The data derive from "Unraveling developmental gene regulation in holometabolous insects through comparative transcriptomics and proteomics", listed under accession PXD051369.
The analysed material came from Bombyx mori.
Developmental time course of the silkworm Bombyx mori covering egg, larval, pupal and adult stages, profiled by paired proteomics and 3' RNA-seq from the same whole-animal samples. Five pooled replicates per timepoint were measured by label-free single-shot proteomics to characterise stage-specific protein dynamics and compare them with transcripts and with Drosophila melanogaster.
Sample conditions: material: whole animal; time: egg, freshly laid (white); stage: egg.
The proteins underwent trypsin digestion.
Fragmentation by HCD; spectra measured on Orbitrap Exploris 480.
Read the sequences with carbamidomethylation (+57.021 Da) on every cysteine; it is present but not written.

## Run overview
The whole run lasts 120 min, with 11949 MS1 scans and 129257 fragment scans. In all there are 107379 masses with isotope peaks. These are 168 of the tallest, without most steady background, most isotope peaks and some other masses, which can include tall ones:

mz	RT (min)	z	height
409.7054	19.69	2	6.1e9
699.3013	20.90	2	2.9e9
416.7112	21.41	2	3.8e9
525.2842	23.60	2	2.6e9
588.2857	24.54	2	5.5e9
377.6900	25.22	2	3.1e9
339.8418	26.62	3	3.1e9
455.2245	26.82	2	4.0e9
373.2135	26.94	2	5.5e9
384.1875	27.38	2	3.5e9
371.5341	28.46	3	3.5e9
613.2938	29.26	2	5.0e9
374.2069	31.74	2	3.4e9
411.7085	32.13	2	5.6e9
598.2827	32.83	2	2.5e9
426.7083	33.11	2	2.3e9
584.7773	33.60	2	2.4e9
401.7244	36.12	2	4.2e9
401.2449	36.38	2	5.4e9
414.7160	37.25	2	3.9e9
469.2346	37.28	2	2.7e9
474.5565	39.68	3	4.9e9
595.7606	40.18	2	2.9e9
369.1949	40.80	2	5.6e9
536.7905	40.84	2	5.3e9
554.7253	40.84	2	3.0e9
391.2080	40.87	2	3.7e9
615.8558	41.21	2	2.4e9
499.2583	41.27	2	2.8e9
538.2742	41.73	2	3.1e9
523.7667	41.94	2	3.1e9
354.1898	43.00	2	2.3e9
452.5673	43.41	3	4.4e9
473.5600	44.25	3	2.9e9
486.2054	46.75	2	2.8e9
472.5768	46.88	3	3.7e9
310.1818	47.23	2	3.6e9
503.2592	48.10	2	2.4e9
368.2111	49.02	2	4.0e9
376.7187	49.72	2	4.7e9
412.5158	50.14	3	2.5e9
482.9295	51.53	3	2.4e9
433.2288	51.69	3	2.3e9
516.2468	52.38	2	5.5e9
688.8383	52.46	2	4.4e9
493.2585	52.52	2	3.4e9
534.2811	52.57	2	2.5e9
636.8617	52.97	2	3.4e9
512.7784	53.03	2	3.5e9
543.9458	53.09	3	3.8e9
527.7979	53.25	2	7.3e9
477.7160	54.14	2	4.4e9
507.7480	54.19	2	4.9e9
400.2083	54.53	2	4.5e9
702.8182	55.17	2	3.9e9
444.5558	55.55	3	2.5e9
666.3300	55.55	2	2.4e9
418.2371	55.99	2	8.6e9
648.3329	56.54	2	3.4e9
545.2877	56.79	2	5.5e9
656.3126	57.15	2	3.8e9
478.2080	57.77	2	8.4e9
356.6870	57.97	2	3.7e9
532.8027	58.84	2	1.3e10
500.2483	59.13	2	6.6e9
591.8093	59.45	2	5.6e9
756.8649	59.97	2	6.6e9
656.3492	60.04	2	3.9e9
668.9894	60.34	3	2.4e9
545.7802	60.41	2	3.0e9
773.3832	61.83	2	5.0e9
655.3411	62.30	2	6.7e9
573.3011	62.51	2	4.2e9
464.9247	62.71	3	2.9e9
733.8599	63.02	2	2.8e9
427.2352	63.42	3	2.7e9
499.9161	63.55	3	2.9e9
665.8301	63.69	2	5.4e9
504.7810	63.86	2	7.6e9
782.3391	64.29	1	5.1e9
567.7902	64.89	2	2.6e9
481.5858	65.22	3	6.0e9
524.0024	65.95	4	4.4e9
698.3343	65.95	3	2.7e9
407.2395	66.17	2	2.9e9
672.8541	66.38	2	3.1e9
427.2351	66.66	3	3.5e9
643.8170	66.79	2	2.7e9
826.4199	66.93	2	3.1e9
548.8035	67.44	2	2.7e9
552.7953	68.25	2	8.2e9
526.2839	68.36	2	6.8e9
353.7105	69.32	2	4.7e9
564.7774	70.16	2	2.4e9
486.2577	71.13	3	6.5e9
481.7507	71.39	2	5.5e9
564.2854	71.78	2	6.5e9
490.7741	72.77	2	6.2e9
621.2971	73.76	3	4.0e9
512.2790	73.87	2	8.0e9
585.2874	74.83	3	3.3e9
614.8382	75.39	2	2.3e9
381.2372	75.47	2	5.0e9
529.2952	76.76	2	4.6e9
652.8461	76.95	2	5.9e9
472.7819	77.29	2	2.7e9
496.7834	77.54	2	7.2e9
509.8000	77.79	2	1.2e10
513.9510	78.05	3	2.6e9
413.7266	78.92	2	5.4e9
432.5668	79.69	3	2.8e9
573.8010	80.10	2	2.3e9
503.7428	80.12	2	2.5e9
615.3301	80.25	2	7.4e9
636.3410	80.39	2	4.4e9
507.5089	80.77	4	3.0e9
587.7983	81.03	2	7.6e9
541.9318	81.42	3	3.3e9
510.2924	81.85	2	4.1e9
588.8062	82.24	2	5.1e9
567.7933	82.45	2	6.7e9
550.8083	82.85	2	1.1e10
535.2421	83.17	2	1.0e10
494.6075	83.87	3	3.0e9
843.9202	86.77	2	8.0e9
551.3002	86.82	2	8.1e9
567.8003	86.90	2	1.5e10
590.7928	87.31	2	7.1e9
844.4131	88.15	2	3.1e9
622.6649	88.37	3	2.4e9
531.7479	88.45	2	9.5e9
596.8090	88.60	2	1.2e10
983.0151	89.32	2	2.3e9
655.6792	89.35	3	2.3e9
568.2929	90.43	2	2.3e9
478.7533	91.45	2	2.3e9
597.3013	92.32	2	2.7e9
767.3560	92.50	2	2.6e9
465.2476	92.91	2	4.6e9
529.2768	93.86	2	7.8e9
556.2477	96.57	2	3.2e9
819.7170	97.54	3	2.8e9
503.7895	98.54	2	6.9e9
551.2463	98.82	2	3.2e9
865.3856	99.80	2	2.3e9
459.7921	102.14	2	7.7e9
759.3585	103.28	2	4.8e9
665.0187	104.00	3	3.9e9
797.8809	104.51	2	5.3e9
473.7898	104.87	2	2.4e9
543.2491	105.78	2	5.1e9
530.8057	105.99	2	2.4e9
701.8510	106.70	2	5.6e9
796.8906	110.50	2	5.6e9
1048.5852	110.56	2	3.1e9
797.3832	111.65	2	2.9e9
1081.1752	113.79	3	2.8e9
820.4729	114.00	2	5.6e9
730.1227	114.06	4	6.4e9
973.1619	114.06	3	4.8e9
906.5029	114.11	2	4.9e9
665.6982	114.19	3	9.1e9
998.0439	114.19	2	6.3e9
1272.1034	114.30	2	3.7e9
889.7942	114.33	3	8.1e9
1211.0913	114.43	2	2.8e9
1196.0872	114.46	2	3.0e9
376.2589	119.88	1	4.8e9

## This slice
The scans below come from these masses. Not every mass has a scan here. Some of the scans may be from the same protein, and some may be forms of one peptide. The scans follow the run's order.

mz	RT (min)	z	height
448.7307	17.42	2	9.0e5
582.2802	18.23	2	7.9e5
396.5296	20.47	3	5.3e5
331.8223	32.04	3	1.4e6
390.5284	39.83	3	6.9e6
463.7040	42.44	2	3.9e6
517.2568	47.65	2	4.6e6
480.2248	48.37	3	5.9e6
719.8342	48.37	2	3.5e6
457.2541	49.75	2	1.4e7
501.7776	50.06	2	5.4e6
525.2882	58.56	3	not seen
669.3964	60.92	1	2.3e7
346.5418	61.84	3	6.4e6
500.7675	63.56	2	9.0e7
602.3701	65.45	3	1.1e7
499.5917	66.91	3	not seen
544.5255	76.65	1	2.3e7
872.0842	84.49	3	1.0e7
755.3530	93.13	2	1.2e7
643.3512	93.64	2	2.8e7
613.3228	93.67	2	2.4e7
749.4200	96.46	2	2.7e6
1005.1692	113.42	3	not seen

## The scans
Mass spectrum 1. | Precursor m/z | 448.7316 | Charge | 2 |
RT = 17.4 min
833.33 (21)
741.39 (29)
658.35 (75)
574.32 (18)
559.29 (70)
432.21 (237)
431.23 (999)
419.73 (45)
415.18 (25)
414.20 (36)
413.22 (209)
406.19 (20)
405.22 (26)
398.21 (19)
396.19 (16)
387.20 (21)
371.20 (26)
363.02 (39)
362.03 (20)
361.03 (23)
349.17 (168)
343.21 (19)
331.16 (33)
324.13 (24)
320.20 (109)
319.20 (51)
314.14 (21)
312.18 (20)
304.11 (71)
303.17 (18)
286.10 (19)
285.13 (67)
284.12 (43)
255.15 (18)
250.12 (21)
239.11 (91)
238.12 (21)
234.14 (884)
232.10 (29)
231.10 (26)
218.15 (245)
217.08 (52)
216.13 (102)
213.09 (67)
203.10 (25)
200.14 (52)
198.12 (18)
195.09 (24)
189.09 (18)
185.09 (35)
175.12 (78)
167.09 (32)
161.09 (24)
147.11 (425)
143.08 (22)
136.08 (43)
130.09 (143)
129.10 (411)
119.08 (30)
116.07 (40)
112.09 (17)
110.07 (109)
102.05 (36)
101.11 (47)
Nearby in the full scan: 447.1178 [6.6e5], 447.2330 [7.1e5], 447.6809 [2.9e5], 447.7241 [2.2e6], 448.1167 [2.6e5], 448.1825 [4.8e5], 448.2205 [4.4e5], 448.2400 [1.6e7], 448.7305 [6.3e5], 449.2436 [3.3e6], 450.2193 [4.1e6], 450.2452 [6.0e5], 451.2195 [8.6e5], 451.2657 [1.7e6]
Proposed sequence: THVSEAPR
Probability correct: 0.80
Alternative assignments: n/a
Source protein: Hemolin (A0A8R2M820), if the peptide is right
Peak labels: immonium H at 110.07, b2 at 239.11, y1 at 175.12, y6 at 658.35, y5 at 559.29, immonium E at 102.05, y7^2 at 398.21, y3 at 343.21, y2-NH3 at 255.15, immonium R-NH3 at 112.09

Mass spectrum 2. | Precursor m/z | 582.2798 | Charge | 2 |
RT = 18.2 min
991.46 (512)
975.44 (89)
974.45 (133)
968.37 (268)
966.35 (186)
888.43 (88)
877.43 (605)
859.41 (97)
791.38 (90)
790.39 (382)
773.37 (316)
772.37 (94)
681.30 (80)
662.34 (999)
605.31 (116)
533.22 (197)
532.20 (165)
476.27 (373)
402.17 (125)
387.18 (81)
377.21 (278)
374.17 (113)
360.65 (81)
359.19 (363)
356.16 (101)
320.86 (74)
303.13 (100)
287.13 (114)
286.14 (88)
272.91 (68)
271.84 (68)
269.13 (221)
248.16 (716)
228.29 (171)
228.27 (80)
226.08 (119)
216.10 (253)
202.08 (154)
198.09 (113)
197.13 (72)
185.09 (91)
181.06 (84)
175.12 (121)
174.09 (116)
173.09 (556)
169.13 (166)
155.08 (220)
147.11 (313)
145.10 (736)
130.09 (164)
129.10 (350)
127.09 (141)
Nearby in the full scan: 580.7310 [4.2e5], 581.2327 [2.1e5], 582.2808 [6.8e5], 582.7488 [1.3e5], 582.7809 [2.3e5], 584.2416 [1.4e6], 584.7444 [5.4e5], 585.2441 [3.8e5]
Proposed sequence: ATNSQGEVETK
Probability correct: 0.99
Alternative assignments: n/a
Source protein: Hemolin (A0A8R2M820)
Peak labels: y6 at 662.34, a2 at 145.10, y2 at 248.16, y8 at 877.43, b2 at 173.09, y9 at 991.46, y7 at 790.39, y4 at 476.27, y3-H2O at 359.19, y1-H2O at 129.10, y7-NH3 at 773.37, y1 at 147.11, y3 at 377.21, TN internal at 216.10, b3-H2O at 269.13, b2-H2O at 155.08, y1-NH3 at 130.09, NS internal at 202.08, y9-NH3 at 974.45, y5 at 605.31, NS-CO internal at 174.09, b3 at 287.13, b4 at 374.17, TN-H2O internal at 198.09, b4-H2O at 356.16, TNS internal at 303.13, y8-H2O at 859.41, y7-H2O at 772.37, GEV internal at 286.14, y7-NH3^2 at 387.18

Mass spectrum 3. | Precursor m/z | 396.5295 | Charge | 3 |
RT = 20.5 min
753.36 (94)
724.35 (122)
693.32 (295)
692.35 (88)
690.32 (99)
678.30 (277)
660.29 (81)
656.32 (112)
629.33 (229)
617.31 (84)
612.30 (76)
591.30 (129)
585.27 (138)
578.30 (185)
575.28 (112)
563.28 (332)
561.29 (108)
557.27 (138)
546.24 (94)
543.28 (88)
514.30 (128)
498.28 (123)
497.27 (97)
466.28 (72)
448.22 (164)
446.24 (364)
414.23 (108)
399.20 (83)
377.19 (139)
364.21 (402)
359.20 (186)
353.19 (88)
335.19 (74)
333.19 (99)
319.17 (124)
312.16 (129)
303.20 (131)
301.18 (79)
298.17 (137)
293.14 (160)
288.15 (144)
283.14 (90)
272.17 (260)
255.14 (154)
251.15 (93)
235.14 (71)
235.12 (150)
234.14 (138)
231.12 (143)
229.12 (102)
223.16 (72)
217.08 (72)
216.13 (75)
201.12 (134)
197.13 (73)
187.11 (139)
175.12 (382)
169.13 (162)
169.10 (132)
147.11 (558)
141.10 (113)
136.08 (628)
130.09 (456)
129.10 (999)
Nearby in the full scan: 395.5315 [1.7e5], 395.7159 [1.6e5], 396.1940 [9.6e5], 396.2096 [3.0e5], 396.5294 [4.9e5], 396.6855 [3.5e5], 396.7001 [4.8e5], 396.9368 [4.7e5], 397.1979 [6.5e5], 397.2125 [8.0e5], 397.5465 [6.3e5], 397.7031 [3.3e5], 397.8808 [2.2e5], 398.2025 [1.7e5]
Proposed sequence: DGKPVDESSPR at M+1
Probability correct: 0.99
Alternative assignments: n/a
Source protein: Hemolin (A0A8R2M820)
Peak labels: y1 at 175.12, y4 at 446.24, y2 at 272.17, y3 at 359.20, y2-NH3 at 255.14, y5^2 at 288.15, y5-H2O at 557.27, y5 at 575.28, y6 at 690.32, b5 at 497.27, b3-H2O at 283.14, b6 at 612.30

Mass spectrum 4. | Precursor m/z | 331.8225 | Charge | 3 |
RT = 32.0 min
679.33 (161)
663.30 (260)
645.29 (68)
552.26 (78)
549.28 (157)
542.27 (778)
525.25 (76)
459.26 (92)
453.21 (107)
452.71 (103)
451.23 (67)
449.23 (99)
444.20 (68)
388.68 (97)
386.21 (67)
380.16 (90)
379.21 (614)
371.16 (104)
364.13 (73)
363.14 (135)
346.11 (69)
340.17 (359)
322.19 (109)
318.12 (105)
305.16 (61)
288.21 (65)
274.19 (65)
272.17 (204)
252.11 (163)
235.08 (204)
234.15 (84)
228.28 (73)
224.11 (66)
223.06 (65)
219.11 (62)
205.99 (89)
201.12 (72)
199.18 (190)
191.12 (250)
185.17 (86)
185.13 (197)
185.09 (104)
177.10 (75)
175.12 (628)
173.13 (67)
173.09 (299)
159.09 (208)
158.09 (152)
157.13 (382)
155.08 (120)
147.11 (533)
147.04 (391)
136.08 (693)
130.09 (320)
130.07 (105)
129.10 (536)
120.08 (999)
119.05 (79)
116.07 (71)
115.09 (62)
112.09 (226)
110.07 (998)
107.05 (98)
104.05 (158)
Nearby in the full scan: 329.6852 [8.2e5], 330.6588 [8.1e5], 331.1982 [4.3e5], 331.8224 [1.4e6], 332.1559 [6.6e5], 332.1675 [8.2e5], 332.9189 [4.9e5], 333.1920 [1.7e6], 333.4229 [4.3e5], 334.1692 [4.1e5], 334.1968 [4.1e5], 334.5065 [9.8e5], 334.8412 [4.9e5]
Proposed sequence: AENHYGFR
Probability correct: 0.99
Alternative assignments: n/a
Source protein: Hemolin (A0A8R2M820)
Peak labels: immonium F at 120.08, immonium H at 110.07, y4 at 542.27, immonium Y at 136.08, y1 at 175.12, y3 at 379.21, y5^2 at 340.17, a2 at 173.09, immonium R-NH3 at 112.09, NH internal at 252.11, y5 at 679.33, y1-NH3 at 158.09, y2 at 322.19, y7-H2O^2 13C at 453.21, y7-H2O^2 at 452.71, y6-NH3^2 at 388.68, y4-NH3 at 525.25, NH-CO internal at 224.11, y2-NH3 at 305.16

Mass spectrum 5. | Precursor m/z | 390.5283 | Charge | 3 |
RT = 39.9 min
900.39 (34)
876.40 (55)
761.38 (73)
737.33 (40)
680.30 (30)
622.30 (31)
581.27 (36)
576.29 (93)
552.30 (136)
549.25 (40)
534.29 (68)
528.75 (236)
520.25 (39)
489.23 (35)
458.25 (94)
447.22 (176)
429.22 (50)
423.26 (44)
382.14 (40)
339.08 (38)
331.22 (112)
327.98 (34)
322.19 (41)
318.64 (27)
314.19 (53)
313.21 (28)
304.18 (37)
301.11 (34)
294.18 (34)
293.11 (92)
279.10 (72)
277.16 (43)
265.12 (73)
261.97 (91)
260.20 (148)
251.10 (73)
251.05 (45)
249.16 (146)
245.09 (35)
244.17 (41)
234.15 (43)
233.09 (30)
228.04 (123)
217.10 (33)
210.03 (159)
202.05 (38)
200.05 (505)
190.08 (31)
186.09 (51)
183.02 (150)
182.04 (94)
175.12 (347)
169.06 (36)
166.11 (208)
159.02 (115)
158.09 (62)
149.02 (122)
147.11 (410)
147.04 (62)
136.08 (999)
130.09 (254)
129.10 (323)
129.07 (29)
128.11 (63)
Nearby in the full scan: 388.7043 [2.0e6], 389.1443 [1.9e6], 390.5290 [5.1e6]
Proposed sequence: IYDGQFDRR
Probability correct: 0.65
Alternative assignments: n/a
Source protein: Hemolin (A0A8R2M820), if the peptide is right
Peak labels: immonium Y at 136.08, y1 at 175.12, y8^2 at 528.75, y2^2 at 166.11, y7^2 at 447.22, a2 at 249.16, y2 at 331.22, y4-NH3 at 576.29, y6-NH3 at 761.38, y1-NH3 at 158.09, y7-NH3 at 876.40, y2-NH3 at 314.19, y3-NH3 at 429.22, b2 at 277.16, DGQ internal at 301.11, y2-H2O at 313.21

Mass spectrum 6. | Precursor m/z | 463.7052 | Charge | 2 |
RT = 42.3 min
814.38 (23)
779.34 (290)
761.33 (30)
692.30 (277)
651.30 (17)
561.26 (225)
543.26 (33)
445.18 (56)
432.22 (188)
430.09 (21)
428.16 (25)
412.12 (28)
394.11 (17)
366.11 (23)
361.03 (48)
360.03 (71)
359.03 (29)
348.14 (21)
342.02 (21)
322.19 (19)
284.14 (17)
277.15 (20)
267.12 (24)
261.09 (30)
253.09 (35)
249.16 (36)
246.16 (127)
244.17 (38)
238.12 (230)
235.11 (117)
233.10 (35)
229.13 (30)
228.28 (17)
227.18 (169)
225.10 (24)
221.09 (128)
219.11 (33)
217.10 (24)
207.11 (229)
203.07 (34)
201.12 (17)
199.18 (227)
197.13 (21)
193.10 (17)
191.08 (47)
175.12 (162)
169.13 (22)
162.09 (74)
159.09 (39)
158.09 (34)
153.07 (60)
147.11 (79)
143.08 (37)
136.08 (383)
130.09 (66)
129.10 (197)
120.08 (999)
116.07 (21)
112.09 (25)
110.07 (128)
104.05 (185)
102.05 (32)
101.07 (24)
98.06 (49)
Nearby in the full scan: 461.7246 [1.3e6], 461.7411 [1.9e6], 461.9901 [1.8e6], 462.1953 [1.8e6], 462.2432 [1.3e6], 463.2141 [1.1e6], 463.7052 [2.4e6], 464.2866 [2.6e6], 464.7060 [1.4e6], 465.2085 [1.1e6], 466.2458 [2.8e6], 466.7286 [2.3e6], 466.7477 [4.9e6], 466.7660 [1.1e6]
Proposed sequence: FSMEGEAR
Probability correct: 0.99
Alternative assignments: n/a
Source protein: Hemolin (A0A8R2M820)
Peak labels: immonium F at 120.08, y7 at 779.34, y6 at 692.30, a2 at 207.11, y5 at 561.26, y4 at 432.22, immonium M at 104.05, y1 at 175.12, y2 at 246.16, b2 at 235.11, ME-CO internal at 233.10, y1-NH3 at 158.09, y5-H2O at 543.26, immonium E at 102.05, y2-NH3 at 229.13, ME internal at 261.09, y7-H2O at 761.33, immonium R-NH3 at 112.09, b2-H2O at 217.10, b3-H2O at 348.14

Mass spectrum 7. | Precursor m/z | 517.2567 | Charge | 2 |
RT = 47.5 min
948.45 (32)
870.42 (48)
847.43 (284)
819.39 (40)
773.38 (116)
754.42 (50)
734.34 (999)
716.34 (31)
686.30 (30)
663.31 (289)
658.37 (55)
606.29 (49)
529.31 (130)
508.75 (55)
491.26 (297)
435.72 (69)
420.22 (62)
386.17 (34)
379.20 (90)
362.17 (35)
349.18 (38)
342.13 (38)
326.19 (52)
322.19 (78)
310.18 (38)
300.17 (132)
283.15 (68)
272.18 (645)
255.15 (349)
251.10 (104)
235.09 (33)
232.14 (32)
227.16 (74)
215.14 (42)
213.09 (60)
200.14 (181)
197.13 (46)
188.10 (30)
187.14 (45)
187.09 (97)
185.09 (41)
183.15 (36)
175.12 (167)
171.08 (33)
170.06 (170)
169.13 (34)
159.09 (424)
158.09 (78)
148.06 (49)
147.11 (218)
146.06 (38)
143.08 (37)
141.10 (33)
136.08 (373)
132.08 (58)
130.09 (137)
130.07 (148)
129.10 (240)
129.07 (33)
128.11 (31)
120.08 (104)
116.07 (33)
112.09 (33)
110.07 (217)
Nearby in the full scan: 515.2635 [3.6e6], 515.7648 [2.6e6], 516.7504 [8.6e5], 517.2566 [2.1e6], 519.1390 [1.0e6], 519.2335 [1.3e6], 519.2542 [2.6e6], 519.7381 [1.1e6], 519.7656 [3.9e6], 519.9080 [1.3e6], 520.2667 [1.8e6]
Proposed sequence: WLAGDAASSR
Probability correct: 0.99
Alternative assignments: n/a
Source protein: Hemolin (A0A8R2M820)
Peak labels: y8 at 734.34, a2 at 272.18, immonium W at 159.09, y5 at 491.26, y7 at 663.31, y9 at 847.43, y1 at 175.12, b2 at 300.17, y1-NH3 at 158.09, y4 at 420.22, precursor-NH3^2 at 508.75, y6 at 606.29, y3 at 349.18, AA internal at 143.08, AG internal at 129.07, immonium R-NH3 at 112.09, y8-H2O at 716.34

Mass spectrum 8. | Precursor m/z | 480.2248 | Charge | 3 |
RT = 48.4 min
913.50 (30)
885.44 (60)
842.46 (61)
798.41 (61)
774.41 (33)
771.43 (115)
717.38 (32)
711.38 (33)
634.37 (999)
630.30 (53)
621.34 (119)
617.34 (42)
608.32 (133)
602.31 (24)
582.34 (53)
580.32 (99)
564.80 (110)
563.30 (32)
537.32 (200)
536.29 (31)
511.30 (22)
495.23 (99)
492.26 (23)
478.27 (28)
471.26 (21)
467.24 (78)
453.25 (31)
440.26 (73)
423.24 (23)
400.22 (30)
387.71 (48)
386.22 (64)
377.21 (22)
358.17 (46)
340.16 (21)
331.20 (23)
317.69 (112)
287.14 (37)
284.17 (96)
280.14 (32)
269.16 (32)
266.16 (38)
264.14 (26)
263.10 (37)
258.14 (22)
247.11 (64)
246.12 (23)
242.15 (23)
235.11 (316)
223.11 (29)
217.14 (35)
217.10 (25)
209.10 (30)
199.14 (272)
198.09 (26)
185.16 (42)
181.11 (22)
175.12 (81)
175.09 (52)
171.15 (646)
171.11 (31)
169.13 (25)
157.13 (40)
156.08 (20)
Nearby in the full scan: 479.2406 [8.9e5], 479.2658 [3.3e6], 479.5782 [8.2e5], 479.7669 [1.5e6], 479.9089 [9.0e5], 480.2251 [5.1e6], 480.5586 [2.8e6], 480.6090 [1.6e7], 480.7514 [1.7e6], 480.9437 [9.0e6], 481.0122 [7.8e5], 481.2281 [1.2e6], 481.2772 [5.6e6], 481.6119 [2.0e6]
Proposed sequence: DFQYSSEANIHK
Probability correct: 0.90
Alternative assignments: n/a
Source protein: Hemolin (A0A8R2M820)
Peak labels: a2 at 235.11, y2 at 284.17, y7 at 798.41, y8 at 885.44, y5 at 582.34, y2-H2O at 266.16, b2 at 263.10, y6 at 711.38, y4 at 511.30
Probably mixed in: VVLGSAAAHPPPPAR/3 at m/z 480.61, with y1 at 175.12, b2 at 199.14, y4 at 440.26, y5 at 537.32, y6 at 634.37, y7 at 771.43, y8 at 842.46, y9 at 913.50

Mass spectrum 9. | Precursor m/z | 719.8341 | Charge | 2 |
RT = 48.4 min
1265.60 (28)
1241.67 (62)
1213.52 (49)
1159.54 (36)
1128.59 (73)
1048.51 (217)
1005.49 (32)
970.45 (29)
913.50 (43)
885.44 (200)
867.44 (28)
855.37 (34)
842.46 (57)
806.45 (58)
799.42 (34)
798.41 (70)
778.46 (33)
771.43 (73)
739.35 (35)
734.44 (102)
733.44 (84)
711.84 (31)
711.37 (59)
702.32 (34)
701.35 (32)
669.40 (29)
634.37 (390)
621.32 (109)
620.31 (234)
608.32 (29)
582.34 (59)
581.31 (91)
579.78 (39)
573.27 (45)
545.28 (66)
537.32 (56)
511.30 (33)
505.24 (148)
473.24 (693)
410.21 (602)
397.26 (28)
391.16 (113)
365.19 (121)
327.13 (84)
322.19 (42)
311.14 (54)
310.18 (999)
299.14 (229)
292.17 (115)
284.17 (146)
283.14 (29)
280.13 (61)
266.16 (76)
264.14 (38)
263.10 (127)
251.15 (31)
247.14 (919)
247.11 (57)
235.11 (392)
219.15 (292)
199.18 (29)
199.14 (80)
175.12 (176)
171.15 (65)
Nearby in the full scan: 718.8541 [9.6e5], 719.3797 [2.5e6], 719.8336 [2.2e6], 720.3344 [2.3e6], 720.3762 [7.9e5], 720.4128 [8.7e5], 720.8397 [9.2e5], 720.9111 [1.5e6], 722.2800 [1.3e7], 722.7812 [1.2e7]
Same neutral mass as scan 8, at another charge and at about the same time. The peaks in common include scan 8's b2, y2, y4, y5, y6, y7 and y8.
Proposed sequence: DFQYSSEANIHK
Probability correct: 0.99
Alternative assignments: n/a
Source protein: Hemolin (A0A8R2M820)
Peak labels: a2 at 235.11, y9 at 1048.51, y8 at 885.44, y2 at 284.17, b2 at 263.10, b3 at 391.16, y2-H2O at 266.16, y7 at 798.41, y6 at 711.37, y5 at 582.34, y10-H2O^2 at 579.78, y10-NH3 at 1159.54, y4 at 511.30, y8-H2O at 867.44, y3 at 397.26
Probably mixed in: VVLGSAAAHPPPPAR/2 at m/z 720.41, with y1 at 175.12, b2 at 199.14, y5 at 537.32, y6 at 634.37, b8 at 669.40, y7 at 771.43, b9 at 806.45, y8 at 842.46, y9 at 913.50, y12 at 1128.59

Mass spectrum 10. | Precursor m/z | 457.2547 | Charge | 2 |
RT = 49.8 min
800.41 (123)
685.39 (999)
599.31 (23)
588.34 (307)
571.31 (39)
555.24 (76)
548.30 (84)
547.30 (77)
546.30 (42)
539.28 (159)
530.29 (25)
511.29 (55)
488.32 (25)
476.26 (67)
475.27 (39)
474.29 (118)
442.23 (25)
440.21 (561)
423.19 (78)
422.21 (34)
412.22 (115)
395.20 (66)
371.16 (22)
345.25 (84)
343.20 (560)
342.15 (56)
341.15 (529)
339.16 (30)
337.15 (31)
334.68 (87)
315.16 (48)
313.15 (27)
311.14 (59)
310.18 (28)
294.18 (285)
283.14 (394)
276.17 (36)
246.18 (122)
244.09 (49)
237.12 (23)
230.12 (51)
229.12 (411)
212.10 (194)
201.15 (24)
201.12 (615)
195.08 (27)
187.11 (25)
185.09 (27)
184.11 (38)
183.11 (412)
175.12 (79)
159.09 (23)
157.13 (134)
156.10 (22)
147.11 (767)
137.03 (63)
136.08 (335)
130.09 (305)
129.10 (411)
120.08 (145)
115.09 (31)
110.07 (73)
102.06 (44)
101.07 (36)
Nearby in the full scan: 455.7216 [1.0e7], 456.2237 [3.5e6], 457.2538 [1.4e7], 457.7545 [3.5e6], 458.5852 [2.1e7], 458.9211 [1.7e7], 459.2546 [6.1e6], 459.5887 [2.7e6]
Proposed sequence: LDPNEVVK
Probability correct: 0.99
Alternative assignments: n/a
Source protein: Hemolin (A0A8R2M820)
Peak labels: y6 at 685.39, y1 at 147.11, a2 at 201.12, b4 at 440.21, y6^2 at 343.20, PNE internal at 341.15, b2 at 229.12, y1-H2O at 129.10, y5 at 588.34, y1-NH3 at 130.09, PN internal at 212.10, PNEVV internal at 539.28, y7 at 800.41, y2 at 246.18, y4 at 474.29, a4 at 412.22, y6-NH3^2 at 334.68, y3 at 345.25, b4-NH3 at 423.19, NE internal at 244.09, immonium E at 102.06, y5-NH3 at 571.31, b4-H2O at 422.21, NEVV internal at 442.23

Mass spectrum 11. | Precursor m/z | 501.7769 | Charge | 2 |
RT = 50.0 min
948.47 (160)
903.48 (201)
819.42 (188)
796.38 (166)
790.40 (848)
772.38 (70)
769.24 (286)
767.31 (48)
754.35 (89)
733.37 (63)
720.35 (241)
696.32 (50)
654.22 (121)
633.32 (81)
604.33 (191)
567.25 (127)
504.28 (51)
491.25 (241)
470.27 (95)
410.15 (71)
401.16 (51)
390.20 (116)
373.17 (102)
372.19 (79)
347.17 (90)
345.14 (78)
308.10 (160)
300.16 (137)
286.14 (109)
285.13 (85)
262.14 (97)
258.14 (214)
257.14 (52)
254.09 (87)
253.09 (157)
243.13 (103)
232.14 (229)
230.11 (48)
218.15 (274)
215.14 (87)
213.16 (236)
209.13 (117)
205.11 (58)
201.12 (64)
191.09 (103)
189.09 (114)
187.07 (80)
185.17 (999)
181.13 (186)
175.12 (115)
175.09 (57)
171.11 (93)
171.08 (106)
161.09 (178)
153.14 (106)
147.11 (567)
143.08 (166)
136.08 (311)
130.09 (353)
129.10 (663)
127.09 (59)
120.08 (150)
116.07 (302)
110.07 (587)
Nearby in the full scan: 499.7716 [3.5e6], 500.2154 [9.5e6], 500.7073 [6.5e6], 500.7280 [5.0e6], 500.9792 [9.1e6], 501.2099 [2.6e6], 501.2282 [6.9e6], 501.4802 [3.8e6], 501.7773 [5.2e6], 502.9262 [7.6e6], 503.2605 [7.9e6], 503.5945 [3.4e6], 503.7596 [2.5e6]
Proposed sequence: VLGELTQDK
Probability correct: 0.99
Alternative assignments: n/a
Source protein: Tudor domain-containing protein 1 (A0A8R2DK79)
Peak labels: a2 at 185.17, y7 at 790.40, y1-H2O at 129.10, y1 at 147.11, y1-NH3 at 130.09, y4 at 491.25, b2 at 213.16, y8 at 903.48, y5 at 604.33, LGE internal at 300.16, y3 at 390.20, y3-NH3 at 373.17, y2 at 262.14, y3-H2O at 372.19, TQD internal at 345.14, y7-H2O at 772.38, y6 at 733.37

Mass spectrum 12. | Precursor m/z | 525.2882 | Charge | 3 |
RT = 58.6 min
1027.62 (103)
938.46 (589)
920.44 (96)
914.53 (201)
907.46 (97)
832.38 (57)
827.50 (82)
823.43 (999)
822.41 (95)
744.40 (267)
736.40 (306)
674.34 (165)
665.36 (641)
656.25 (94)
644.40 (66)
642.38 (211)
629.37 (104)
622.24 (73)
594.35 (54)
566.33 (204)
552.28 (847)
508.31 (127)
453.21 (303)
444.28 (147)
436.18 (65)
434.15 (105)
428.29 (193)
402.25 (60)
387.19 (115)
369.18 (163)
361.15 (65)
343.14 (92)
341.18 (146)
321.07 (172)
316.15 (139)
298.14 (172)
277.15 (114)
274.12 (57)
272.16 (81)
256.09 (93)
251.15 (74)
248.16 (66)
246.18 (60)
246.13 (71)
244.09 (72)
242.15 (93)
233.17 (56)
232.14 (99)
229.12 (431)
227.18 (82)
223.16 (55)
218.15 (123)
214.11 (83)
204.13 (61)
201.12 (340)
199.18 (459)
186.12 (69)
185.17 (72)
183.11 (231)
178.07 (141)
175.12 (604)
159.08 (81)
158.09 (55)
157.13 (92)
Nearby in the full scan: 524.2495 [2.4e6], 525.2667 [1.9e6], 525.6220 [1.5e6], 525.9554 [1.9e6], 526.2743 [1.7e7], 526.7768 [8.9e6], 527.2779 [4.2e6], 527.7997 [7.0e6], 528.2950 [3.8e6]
Proposed sequence: LLCCLSGKPTPTVK
Probability correct: 0.90
Alternative assignments: n/a
Source protein: Hemolin (A0A8R2M820)
Peak labels: a2 at 199.18, y6 at 642.38, y9 at 914.53, y12^2 at 674.34, y4 at 444.28, y10 at 1027.62, b2 at 227.18, y8 at 827.50, y2 at 246.18
Probably mixed in: LDSAIVYDR/2 at m/z 526.28, with y1 at 175.12, b2 at 229.12, b3 at 316.15, b4 at 387.19, y3 at 453.21, y4 at 552.28, y5 at 665.36, y6 at 736.40, y7 at 823.43, y8 at 938.46

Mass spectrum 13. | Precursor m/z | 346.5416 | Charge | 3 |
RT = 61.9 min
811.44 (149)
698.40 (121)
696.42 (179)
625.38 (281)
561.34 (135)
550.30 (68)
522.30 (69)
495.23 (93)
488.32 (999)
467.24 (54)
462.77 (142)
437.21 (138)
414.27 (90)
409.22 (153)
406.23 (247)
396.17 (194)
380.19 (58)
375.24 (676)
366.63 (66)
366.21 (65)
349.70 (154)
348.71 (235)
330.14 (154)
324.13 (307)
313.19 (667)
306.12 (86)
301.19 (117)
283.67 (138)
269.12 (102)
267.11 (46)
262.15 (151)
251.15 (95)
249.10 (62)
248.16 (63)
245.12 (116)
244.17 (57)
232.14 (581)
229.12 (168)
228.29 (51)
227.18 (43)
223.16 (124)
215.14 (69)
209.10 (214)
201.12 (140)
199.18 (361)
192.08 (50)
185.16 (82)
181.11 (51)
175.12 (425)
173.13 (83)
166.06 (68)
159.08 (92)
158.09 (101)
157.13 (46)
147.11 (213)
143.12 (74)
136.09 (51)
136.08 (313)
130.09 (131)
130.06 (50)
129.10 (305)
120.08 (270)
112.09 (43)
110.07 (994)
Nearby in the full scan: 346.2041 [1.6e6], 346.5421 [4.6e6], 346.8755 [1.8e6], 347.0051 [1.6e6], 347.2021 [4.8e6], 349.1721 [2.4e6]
Proposed sequence: LLDAHIISR
Probability correct: 0.99
Alternative assignments: n/a
Source protein: Tudor domain-containing protein 1 (A0A8R2DK79)
Peak labels: y4 at 488.32, immonium H at 110.07, y3 at 375.24, y5^2 at 313.19, y1 at 175.12, a2 at 199.18, DAH internal at 324.13, y5 at 625.38, y7^2 at 406.23, y6^2 at 348.71, AH internal at 209.10, y6 at 696.42, LD internal at 229.12, y2 at 262.15, y7 at 811.44, y8^2 at 462.77, IS internal at 201.12, LDAH internal at 437.21, HI-CO internal at 223.16, y2-NH3 at 245.12, y1-NH3 at 158.09, HI internal at 251.15, IS-CO internal at 173.13, b5 at 550.30, AH-CO internal at 181.11, immonium R-NH3 at 112.09, b2 at 227.18
Probably mixed in: VLEHFLGPK/3 at m/z 347.20, with y1 at 147.11, y2 at 244.17, y3 at 301.19, y4 at 414.27, y5 at 561.34, y6 at 698.40

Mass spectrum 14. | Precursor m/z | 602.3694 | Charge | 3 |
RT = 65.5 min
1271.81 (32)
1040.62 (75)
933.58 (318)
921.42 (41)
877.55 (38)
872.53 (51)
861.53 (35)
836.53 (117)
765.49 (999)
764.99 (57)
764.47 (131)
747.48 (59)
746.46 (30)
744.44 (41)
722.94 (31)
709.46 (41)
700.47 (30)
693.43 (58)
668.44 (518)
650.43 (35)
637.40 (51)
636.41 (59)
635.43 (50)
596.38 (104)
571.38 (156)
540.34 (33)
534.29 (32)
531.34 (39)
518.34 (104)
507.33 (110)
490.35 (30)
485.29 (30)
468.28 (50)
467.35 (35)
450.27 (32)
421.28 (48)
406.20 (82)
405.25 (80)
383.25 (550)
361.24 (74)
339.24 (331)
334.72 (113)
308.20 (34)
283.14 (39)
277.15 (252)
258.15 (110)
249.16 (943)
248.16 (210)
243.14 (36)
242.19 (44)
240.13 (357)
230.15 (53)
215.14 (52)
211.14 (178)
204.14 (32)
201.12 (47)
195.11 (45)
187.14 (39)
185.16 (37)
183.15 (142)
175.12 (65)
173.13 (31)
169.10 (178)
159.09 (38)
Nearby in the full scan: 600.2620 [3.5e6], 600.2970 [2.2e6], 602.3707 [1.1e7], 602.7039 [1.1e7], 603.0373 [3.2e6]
Proposed sequence: YIEKPLKPAPPPIITK
Probability correct: 0.99
Alternative assignments: n/a
Source protein: Hemolin (A0A8R2M820)
Peak labels: y7 at 765.49, a2 at 249.16, y7^2 at 383.25, y6 at 668.44, EK-H2O internal at 240.13, KPL internal at 339.24, y9 at 933.58, b2 at 277.15, y2 at 248.16, PL internal at 211.14, PA internal at 169.10, y5 at 571.38, PL-CO internal at 183.15, y8 at 836.53, y6^2 at 334.72, PLKPA internal at 507.33, EK internal at 258.15, PPPII internal at 518.34, b3 at 406.20, PPPI internal at 405.25, b9 at 1040.62, y3 at 361.24, y12^2 at 636.41, y7-H2O at 747.48, y2-H2O at 230.15, IT internal at 215.14, b7 at 872.53, PPII internal at 421.28, PP internal at 195.11, LK internal at 242.19, b6 at 744.44, y10^2 at 531.34, IT-CO internal at 187.14, IE internal at 243.14, y6-H2O at 650.43, PPI internal at 308.20, y12 at 1271.81, b4 at 534.29, b13^2 at 722.94, b8^2 at 485.29

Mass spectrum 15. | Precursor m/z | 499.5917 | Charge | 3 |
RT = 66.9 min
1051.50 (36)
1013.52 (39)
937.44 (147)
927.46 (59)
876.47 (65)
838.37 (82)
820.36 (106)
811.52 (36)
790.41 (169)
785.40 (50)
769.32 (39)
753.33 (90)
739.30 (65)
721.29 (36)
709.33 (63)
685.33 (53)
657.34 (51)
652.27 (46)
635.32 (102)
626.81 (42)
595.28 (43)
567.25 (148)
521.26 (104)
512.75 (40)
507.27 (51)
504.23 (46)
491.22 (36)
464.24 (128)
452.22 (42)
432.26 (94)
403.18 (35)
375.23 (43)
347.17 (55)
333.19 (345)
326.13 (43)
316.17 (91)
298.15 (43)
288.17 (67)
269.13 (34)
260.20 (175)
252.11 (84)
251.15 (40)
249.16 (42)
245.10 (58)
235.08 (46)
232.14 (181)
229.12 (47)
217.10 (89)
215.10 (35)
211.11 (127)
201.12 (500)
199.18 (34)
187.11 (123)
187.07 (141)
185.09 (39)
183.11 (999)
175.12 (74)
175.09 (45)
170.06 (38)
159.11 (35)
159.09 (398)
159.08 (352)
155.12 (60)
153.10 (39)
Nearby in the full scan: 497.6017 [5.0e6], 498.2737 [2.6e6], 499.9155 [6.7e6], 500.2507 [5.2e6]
Proposed sequence: DASPLHSSEVVDLK
Probability correct: 0.90
Alternative assignments: n/a
Source protein: Hemolin (A0A8R2M820)
Peak labels: a2 at 159.08, y2 at 260.20, b2 at 187.07, y8 at 876.47, y9^2 at 507.27, y3 at 375.23, y9 at 1013.52

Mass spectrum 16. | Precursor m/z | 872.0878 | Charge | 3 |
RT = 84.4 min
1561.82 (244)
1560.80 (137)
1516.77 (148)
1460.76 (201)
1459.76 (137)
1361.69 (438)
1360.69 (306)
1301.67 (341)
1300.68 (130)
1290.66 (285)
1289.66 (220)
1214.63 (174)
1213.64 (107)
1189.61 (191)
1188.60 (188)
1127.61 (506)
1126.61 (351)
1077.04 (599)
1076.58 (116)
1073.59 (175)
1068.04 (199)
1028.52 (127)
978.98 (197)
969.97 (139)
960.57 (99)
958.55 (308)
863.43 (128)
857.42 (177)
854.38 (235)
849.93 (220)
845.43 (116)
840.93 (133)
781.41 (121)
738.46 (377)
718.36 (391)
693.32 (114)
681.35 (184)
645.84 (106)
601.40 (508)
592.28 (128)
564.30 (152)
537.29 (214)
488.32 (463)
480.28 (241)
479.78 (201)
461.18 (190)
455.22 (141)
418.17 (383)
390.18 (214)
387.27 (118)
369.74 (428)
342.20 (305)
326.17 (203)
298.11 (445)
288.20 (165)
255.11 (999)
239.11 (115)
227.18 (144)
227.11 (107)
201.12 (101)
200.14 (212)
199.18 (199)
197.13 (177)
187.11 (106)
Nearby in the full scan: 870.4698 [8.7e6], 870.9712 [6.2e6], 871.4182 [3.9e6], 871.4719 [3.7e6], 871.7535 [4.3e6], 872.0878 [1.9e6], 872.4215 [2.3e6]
Proposed sequence: DMVDLVEYSVVDDTKTQCKVVAP at M+3
Probability correct: 0.60
Alternative assignments: n/a
Source protein: Tudor domain-containing protein 1 (A0A8R2DK79), if the peptide is right
Peak labels: y12 at 1361.69, y13 at 1460.76, b4 at 461.18, y12^2 at 681.35, b17^2 at 969.97, y2 at 187.11

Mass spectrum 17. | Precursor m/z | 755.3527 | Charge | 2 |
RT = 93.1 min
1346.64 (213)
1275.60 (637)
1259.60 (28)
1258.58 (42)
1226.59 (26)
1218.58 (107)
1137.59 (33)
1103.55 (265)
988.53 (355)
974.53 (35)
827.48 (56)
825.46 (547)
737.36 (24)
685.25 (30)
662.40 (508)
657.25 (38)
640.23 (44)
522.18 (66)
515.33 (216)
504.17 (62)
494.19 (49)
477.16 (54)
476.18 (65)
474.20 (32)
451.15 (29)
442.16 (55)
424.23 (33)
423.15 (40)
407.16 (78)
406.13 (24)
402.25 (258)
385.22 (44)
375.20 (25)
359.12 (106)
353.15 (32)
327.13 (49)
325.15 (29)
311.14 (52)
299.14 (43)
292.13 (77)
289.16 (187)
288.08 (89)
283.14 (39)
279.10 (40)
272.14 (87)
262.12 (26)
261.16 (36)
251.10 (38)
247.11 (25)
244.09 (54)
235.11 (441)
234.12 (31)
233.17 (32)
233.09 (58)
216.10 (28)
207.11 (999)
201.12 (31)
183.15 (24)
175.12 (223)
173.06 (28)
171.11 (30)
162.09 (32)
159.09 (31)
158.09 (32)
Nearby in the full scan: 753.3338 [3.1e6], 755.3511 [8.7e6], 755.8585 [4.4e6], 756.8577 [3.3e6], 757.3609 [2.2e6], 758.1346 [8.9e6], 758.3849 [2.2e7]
Proposed sequence: YAGDDYYFIINR
Probability correct: 0.99
Alternative assignments: n/a
Source protein: Hemolin (A0A8R2M820)
Peak labels: a2 at 207.11, y10 at 1275.60, y6 at 825.46, y5 at 662.40, b2 at 235.11, y7 at 988.53, y8 at 1103.55, y3 at 402.25, y1 at 175.12, y4 at 515.33, y11 at 1346.64, y2 at 289.16, y9 at 1218.58, AGDD internal at 359.12, GDD internal at 288.08, y2-NH3 at 272.14, b4 at 407.16, b3 at 292.13, b5 at 522.18, b5-H2O at 504.17, DYY internal at 442.16, AGD internal at 244.09, YY internal at 327.13, a5 at 494.19, y3-NH3 at 385.22, YY-CO internal at 299.14, y10-NH3 at 1258.58, DY internal at 279.10, a6 at 657.25, DY-CO internal at 251.10, FI internal at 261.16, YFI internal at 424.23, FI-CO internal at 233.17, YYF internal at 474.20, y1-NH3 at 158.09, b6 at 685.25, GDDY internal at 451.15, GD internal at 173.06

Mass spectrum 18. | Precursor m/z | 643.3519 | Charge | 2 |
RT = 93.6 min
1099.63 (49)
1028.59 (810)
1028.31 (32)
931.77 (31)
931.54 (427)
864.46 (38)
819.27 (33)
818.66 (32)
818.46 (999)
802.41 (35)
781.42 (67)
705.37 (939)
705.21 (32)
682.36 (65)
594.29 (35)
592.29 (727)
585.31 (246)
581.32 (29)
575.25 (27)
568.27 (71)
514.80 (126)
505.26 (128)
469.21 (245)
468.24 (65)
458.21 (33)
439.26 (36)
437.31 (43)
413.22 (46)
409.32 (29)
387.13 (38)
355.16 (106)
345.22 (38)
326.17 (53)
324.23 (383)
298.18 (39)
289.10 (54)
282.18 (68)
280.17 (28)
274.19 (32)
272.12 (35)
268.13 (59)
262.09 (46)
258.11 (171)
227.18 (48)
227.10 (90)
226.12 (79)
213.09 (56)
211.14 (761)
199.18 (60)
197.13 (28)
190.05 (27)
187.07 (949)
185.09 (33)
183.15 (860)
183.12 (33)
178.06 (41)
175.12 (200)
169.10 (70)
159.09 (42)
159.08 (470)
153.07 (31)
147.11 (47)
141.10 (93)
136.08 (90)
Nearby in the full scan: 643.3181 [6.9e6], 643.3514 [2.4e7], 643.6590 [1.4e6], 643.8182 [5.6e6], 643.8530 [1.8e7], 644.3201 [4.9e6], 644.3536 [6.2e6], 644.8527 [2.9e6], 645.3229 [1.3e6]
Proposed sequence: DAAPLLLSCAVR
Probability correct: 0.99
Alternative assignments: n/a
Source protein: Hemolin (A0A8R2M820)
Peak labels: y7 at 818.46, b2 at 187.07, y6 at 705.37, PL-CO internal at 183.15, y9 at 1028.59, PL internal at 211.14, y5 at 592.29, a2 at 159.08, y8 at 931.54, PLL internal at 324.23, y1 at 175.12, b3 at 258.11, y4 at 505.26, y9^2 at 514.80, b4 at 355.16, AP-CO internal at 141.10, AP internal at 169.10, APL internal at 282.18, b5 at 468.24, LL-CO internal at 199.18, y10 at 1099.63, LL internal at 227.18, PLLL internal at 437.31, y3 at 345.22, y2 at 274.19

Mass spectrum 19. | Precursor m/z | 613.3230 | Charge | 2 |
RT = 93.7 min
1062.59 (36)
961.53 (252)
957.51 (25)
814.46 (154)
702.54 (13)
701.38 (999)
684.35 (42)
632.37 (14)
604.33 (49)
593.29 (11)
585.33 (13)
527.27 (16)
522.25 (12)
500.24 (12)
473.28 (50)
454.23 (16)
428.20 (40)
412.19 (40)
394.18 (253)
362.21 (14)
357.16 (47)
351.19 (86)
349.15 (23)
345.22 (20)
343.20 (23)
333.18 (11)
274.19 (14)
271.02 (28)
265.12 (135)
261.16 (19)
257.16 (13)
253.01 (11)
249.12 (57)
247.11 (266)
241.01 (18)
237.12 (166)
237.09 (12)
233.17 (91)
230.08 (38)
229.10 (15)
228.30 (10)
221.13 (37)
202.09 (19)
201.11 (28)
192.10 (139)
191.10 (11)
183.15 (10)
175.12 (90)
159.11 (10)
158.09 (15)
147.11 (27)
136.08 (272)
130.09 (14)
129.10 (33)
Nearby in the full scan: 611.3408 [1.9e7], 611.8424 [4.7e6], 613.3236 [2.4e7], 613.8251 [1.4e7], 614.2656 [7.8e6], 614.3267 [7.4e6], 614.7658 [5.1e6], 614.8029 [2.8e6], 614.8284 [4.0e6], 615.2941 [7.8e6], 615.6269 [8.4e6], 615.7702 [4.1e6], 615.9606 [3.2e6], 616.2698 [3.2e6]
Proposed sequence: YTFLPMQAVR
Probability correct: 0.99
Alternative assignments: n/a
Source protein: Tudor domain-containing protein 1 (A0A8R2DK79)
Peak labels: y6 at 701.38, immonium Y at 136.08, b2-H2O at 247.11, b3-H2O at 394.18, y8 at 961.53, a2 at 237.12, y7 at 814.46, b2 at 265.12, FL-CO internal at 233.17, y1 at 175.12, y6^2 at 351.19, TF internal at 249.12, y4 at 473.28, y5 at 604.33, PMQ internal at 357.16, y6-NH3 at 684.35, PMQA internal at 428.20, b3 at 412.19, TF-CO internal at 221.13, y9 at 1062.59, PM-CO internal at 201.11, y3 at 345.22, FL internal at 261.16, PMQAV internal at 527.27, PM internal at 229.10, y1-NH3 at 158.09, y2 at 274.19, TFL internal at 362.21, y2-NH3 at 257.16

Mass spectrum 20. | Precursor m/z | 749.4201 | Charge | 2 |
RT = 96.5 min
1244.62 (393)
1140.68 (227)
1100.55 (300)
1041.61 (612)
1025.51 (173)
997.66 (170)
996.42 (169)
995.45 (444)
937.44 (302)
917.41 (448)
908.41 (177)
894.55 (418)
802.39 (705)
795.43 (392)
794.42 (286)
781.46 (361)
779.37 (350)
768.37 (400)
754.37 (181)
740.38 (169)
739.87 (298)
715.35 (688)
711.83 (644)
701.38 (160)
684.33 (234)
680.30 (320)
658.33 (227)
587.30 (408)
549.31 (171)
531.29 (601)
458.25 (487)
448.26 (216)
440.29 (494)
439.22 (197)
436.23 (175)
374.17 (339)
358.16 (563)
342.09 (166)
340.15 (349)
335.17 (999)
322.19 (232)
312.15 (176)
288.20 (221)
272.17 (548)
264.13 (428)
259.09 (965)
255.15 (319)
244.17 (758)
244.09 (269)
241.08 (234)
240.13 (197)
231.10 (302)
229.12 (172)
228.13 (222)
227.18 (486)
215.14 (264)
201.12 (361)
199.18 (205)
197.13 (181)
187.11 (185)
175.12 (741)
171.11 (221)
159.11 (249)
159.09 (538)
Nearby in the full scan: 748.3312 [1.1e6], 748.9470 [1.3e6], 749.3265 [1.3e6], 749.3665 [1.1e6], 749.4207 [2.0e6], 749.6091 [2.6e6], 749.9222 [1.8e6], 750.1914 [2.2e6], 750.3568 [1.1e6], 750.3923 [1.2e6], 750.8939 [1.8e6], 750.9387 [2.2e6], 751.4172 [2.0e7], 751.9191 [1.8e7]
Proposed sequence: EEVVFLNVQPVPK
Probability correct: 0.99
Alternative assignments: n/a
Source protein: Hemolin (A0A8R2M820)
Peak labels: b2 at 259.09, y2 at 244.17, y9 at 1041.61, b3 at 358.16, y4 at 440.29, y8 at 894.55, y7 at 781.46, b3-H2O at 340.15, a2 at 231.10, b2-H2O at 241.08, y10 at 1140.68, b4-H2O at 439.22

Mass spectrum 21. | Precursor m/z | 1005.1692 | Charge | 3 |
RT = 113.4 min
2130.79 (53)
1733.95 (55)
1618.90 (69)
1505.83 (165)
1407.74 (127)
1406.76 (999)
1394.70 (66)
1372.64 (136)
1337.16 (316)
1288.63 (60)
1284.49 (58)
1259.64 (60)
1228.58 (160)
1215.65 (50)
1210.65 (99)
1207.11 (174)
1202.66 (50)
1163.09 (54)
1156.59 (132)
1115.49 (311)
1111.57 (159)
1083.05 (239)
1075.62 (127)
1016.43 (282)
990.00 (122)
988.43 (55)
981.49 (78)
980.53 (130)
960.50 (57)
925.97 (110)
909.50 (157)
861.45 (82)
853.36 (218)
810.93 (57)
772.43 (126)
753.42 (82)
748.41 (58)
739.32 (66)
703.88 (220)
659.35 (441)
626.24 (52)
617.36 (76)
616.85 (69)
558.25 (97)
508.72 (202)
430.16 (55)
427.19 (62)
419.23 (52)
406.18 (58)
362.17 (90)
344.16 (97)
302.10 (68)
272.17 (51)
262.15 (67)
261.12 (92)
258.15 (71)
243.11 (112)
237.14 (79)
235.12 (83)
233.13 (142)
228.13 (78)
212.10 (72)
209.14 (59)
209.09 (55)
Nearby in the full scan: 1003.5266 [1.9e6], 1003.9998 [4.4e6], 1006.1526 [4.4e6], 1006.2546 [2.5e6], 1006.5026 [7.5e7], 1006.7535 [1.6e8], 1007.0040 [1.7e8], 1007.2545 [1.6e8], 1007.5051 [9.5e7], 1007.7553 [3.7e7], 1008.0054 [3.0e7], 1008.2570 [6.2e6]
Proposed sequence: EPLPYTFWQETSETAPAFTFQLRPR at M+1
Probability correct: 0.90
Alternative assignments: n/a
Source protein: Hemolin (A0A8R2M820)
Peak labels: y22^2 at 1337.16, y18^2 at 1083.05, y20^2 at 1207.11, y19^2 at 1156.59, y17^2 at 990.00, y16^2 at 925.97, PYT-H2O internal at 344.16, PYT internal at 362.17, y15^2 at 861.45, y17-NH3^2 at 981.49, y10^2 13C at 617.36, y10^2 at 616.85, y21^2 at 1288.63, y14^2 at 810.93, b2-H2O at 209.09, b4-H2O at 419.23, y2 at 272.17

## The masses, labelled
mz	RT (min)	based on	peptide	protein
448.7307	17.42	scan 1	THVSEAPR (uncertain)	Hemolin (A0A8R2M820), if the peptide is right
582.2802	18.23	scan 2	ATNSQGEVETK	Hemolin (A0A8R2M820)
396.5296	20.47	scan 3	DGKPVDESSPR at M+1	Hemolin (A0A8R2M820)
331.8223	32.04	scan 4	AENHYGFR	Hemolin (A0A8R2M820)
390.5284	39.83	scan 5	IYDGQFDRR (uncertain)	Hemolin (A0A8R2M820), if the peptide is right
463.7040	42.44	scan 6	FSMEGEAR	Hemolin (A0A8R2M820)
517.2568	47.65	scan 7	WLAGDAASSR	Hemolin (A0A8R2M820)
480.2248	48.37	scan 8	DFQYSSEANIHK	Hemolin (A0A8R2M820)
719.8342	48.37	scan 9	DFQYSSEANIHK	Hemolin (A0A8R2M820)
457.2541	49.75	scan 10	LDPNEVVK	Hemolin (A0A8R2M820)
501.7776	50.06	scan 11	VLGELTQDK	Tudor domain-containing protein 1 (A0A8R2DK79)
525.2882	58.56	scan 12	LLCCLSGKPTPTVK	Hemolin (A0A8R2M820)
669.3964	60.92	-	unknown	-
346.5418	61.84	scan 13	LLDAHIISR	Tudor domain-containing protein 1 (A0A8R2DK79)
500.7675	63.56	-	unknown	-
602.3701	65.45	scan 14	YIEKPLKPAPPPIITK	Hemolin (A0A8R2M820)
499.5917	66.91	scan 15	DASPLHSSEVVDLK	Hemolin (A0A8R2M820)
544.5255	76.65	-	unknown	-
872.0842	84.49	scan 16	DMVDLVEYSVVDDTKTQCKVVAP at M+3 (uncertain)	Tudor domain-containing protein 1 (A0A8R2DK79), if the peptide is right
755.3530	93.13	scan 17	YAGDDYYFIINR	Hemolin (A0A8R2M820)
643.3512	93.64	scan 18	DAAPLLLSCAVR	Hemolin (A0A8R2M820)
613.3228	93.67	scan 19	YTFLPMQAVR	Tudor domain-containing protein 1 (A0A8R2DK79)
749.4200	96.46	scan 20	EEVVFLNVQPVPK	Hemolin (A0A8R2M820)
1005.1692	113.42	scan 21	EPLPYTFWQETSETAPAFTFQLRPR at M+1	Hemolin (A0A8R2M820)

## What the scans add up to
- Scans 2, 3, 4, 6, 7, 8, 9, 10, 12, 14, 15, 17, 18, 20 and 21: 14 peptides of Hemolin (A0A8R2M820). These scans cover residues 9091-9098, 9197-9206, 9317-9328, 9341-9361, 9375-9399, 9409-9422, 9502-9517, 9591-9602, 9614-9627, 9652-9662, 9731-9742, 9820-9830 and 9833-9840 of its 9878 residues. Scans 1 and 5 may belong here too.
- Scans 11, 13 and 19: 3 peptides of Tudor domain-containing protein 1 (A0A8R2DK79). These scans cover residues 617-626 and 648-665 of its 712 residues. Scan 16 may belong here too.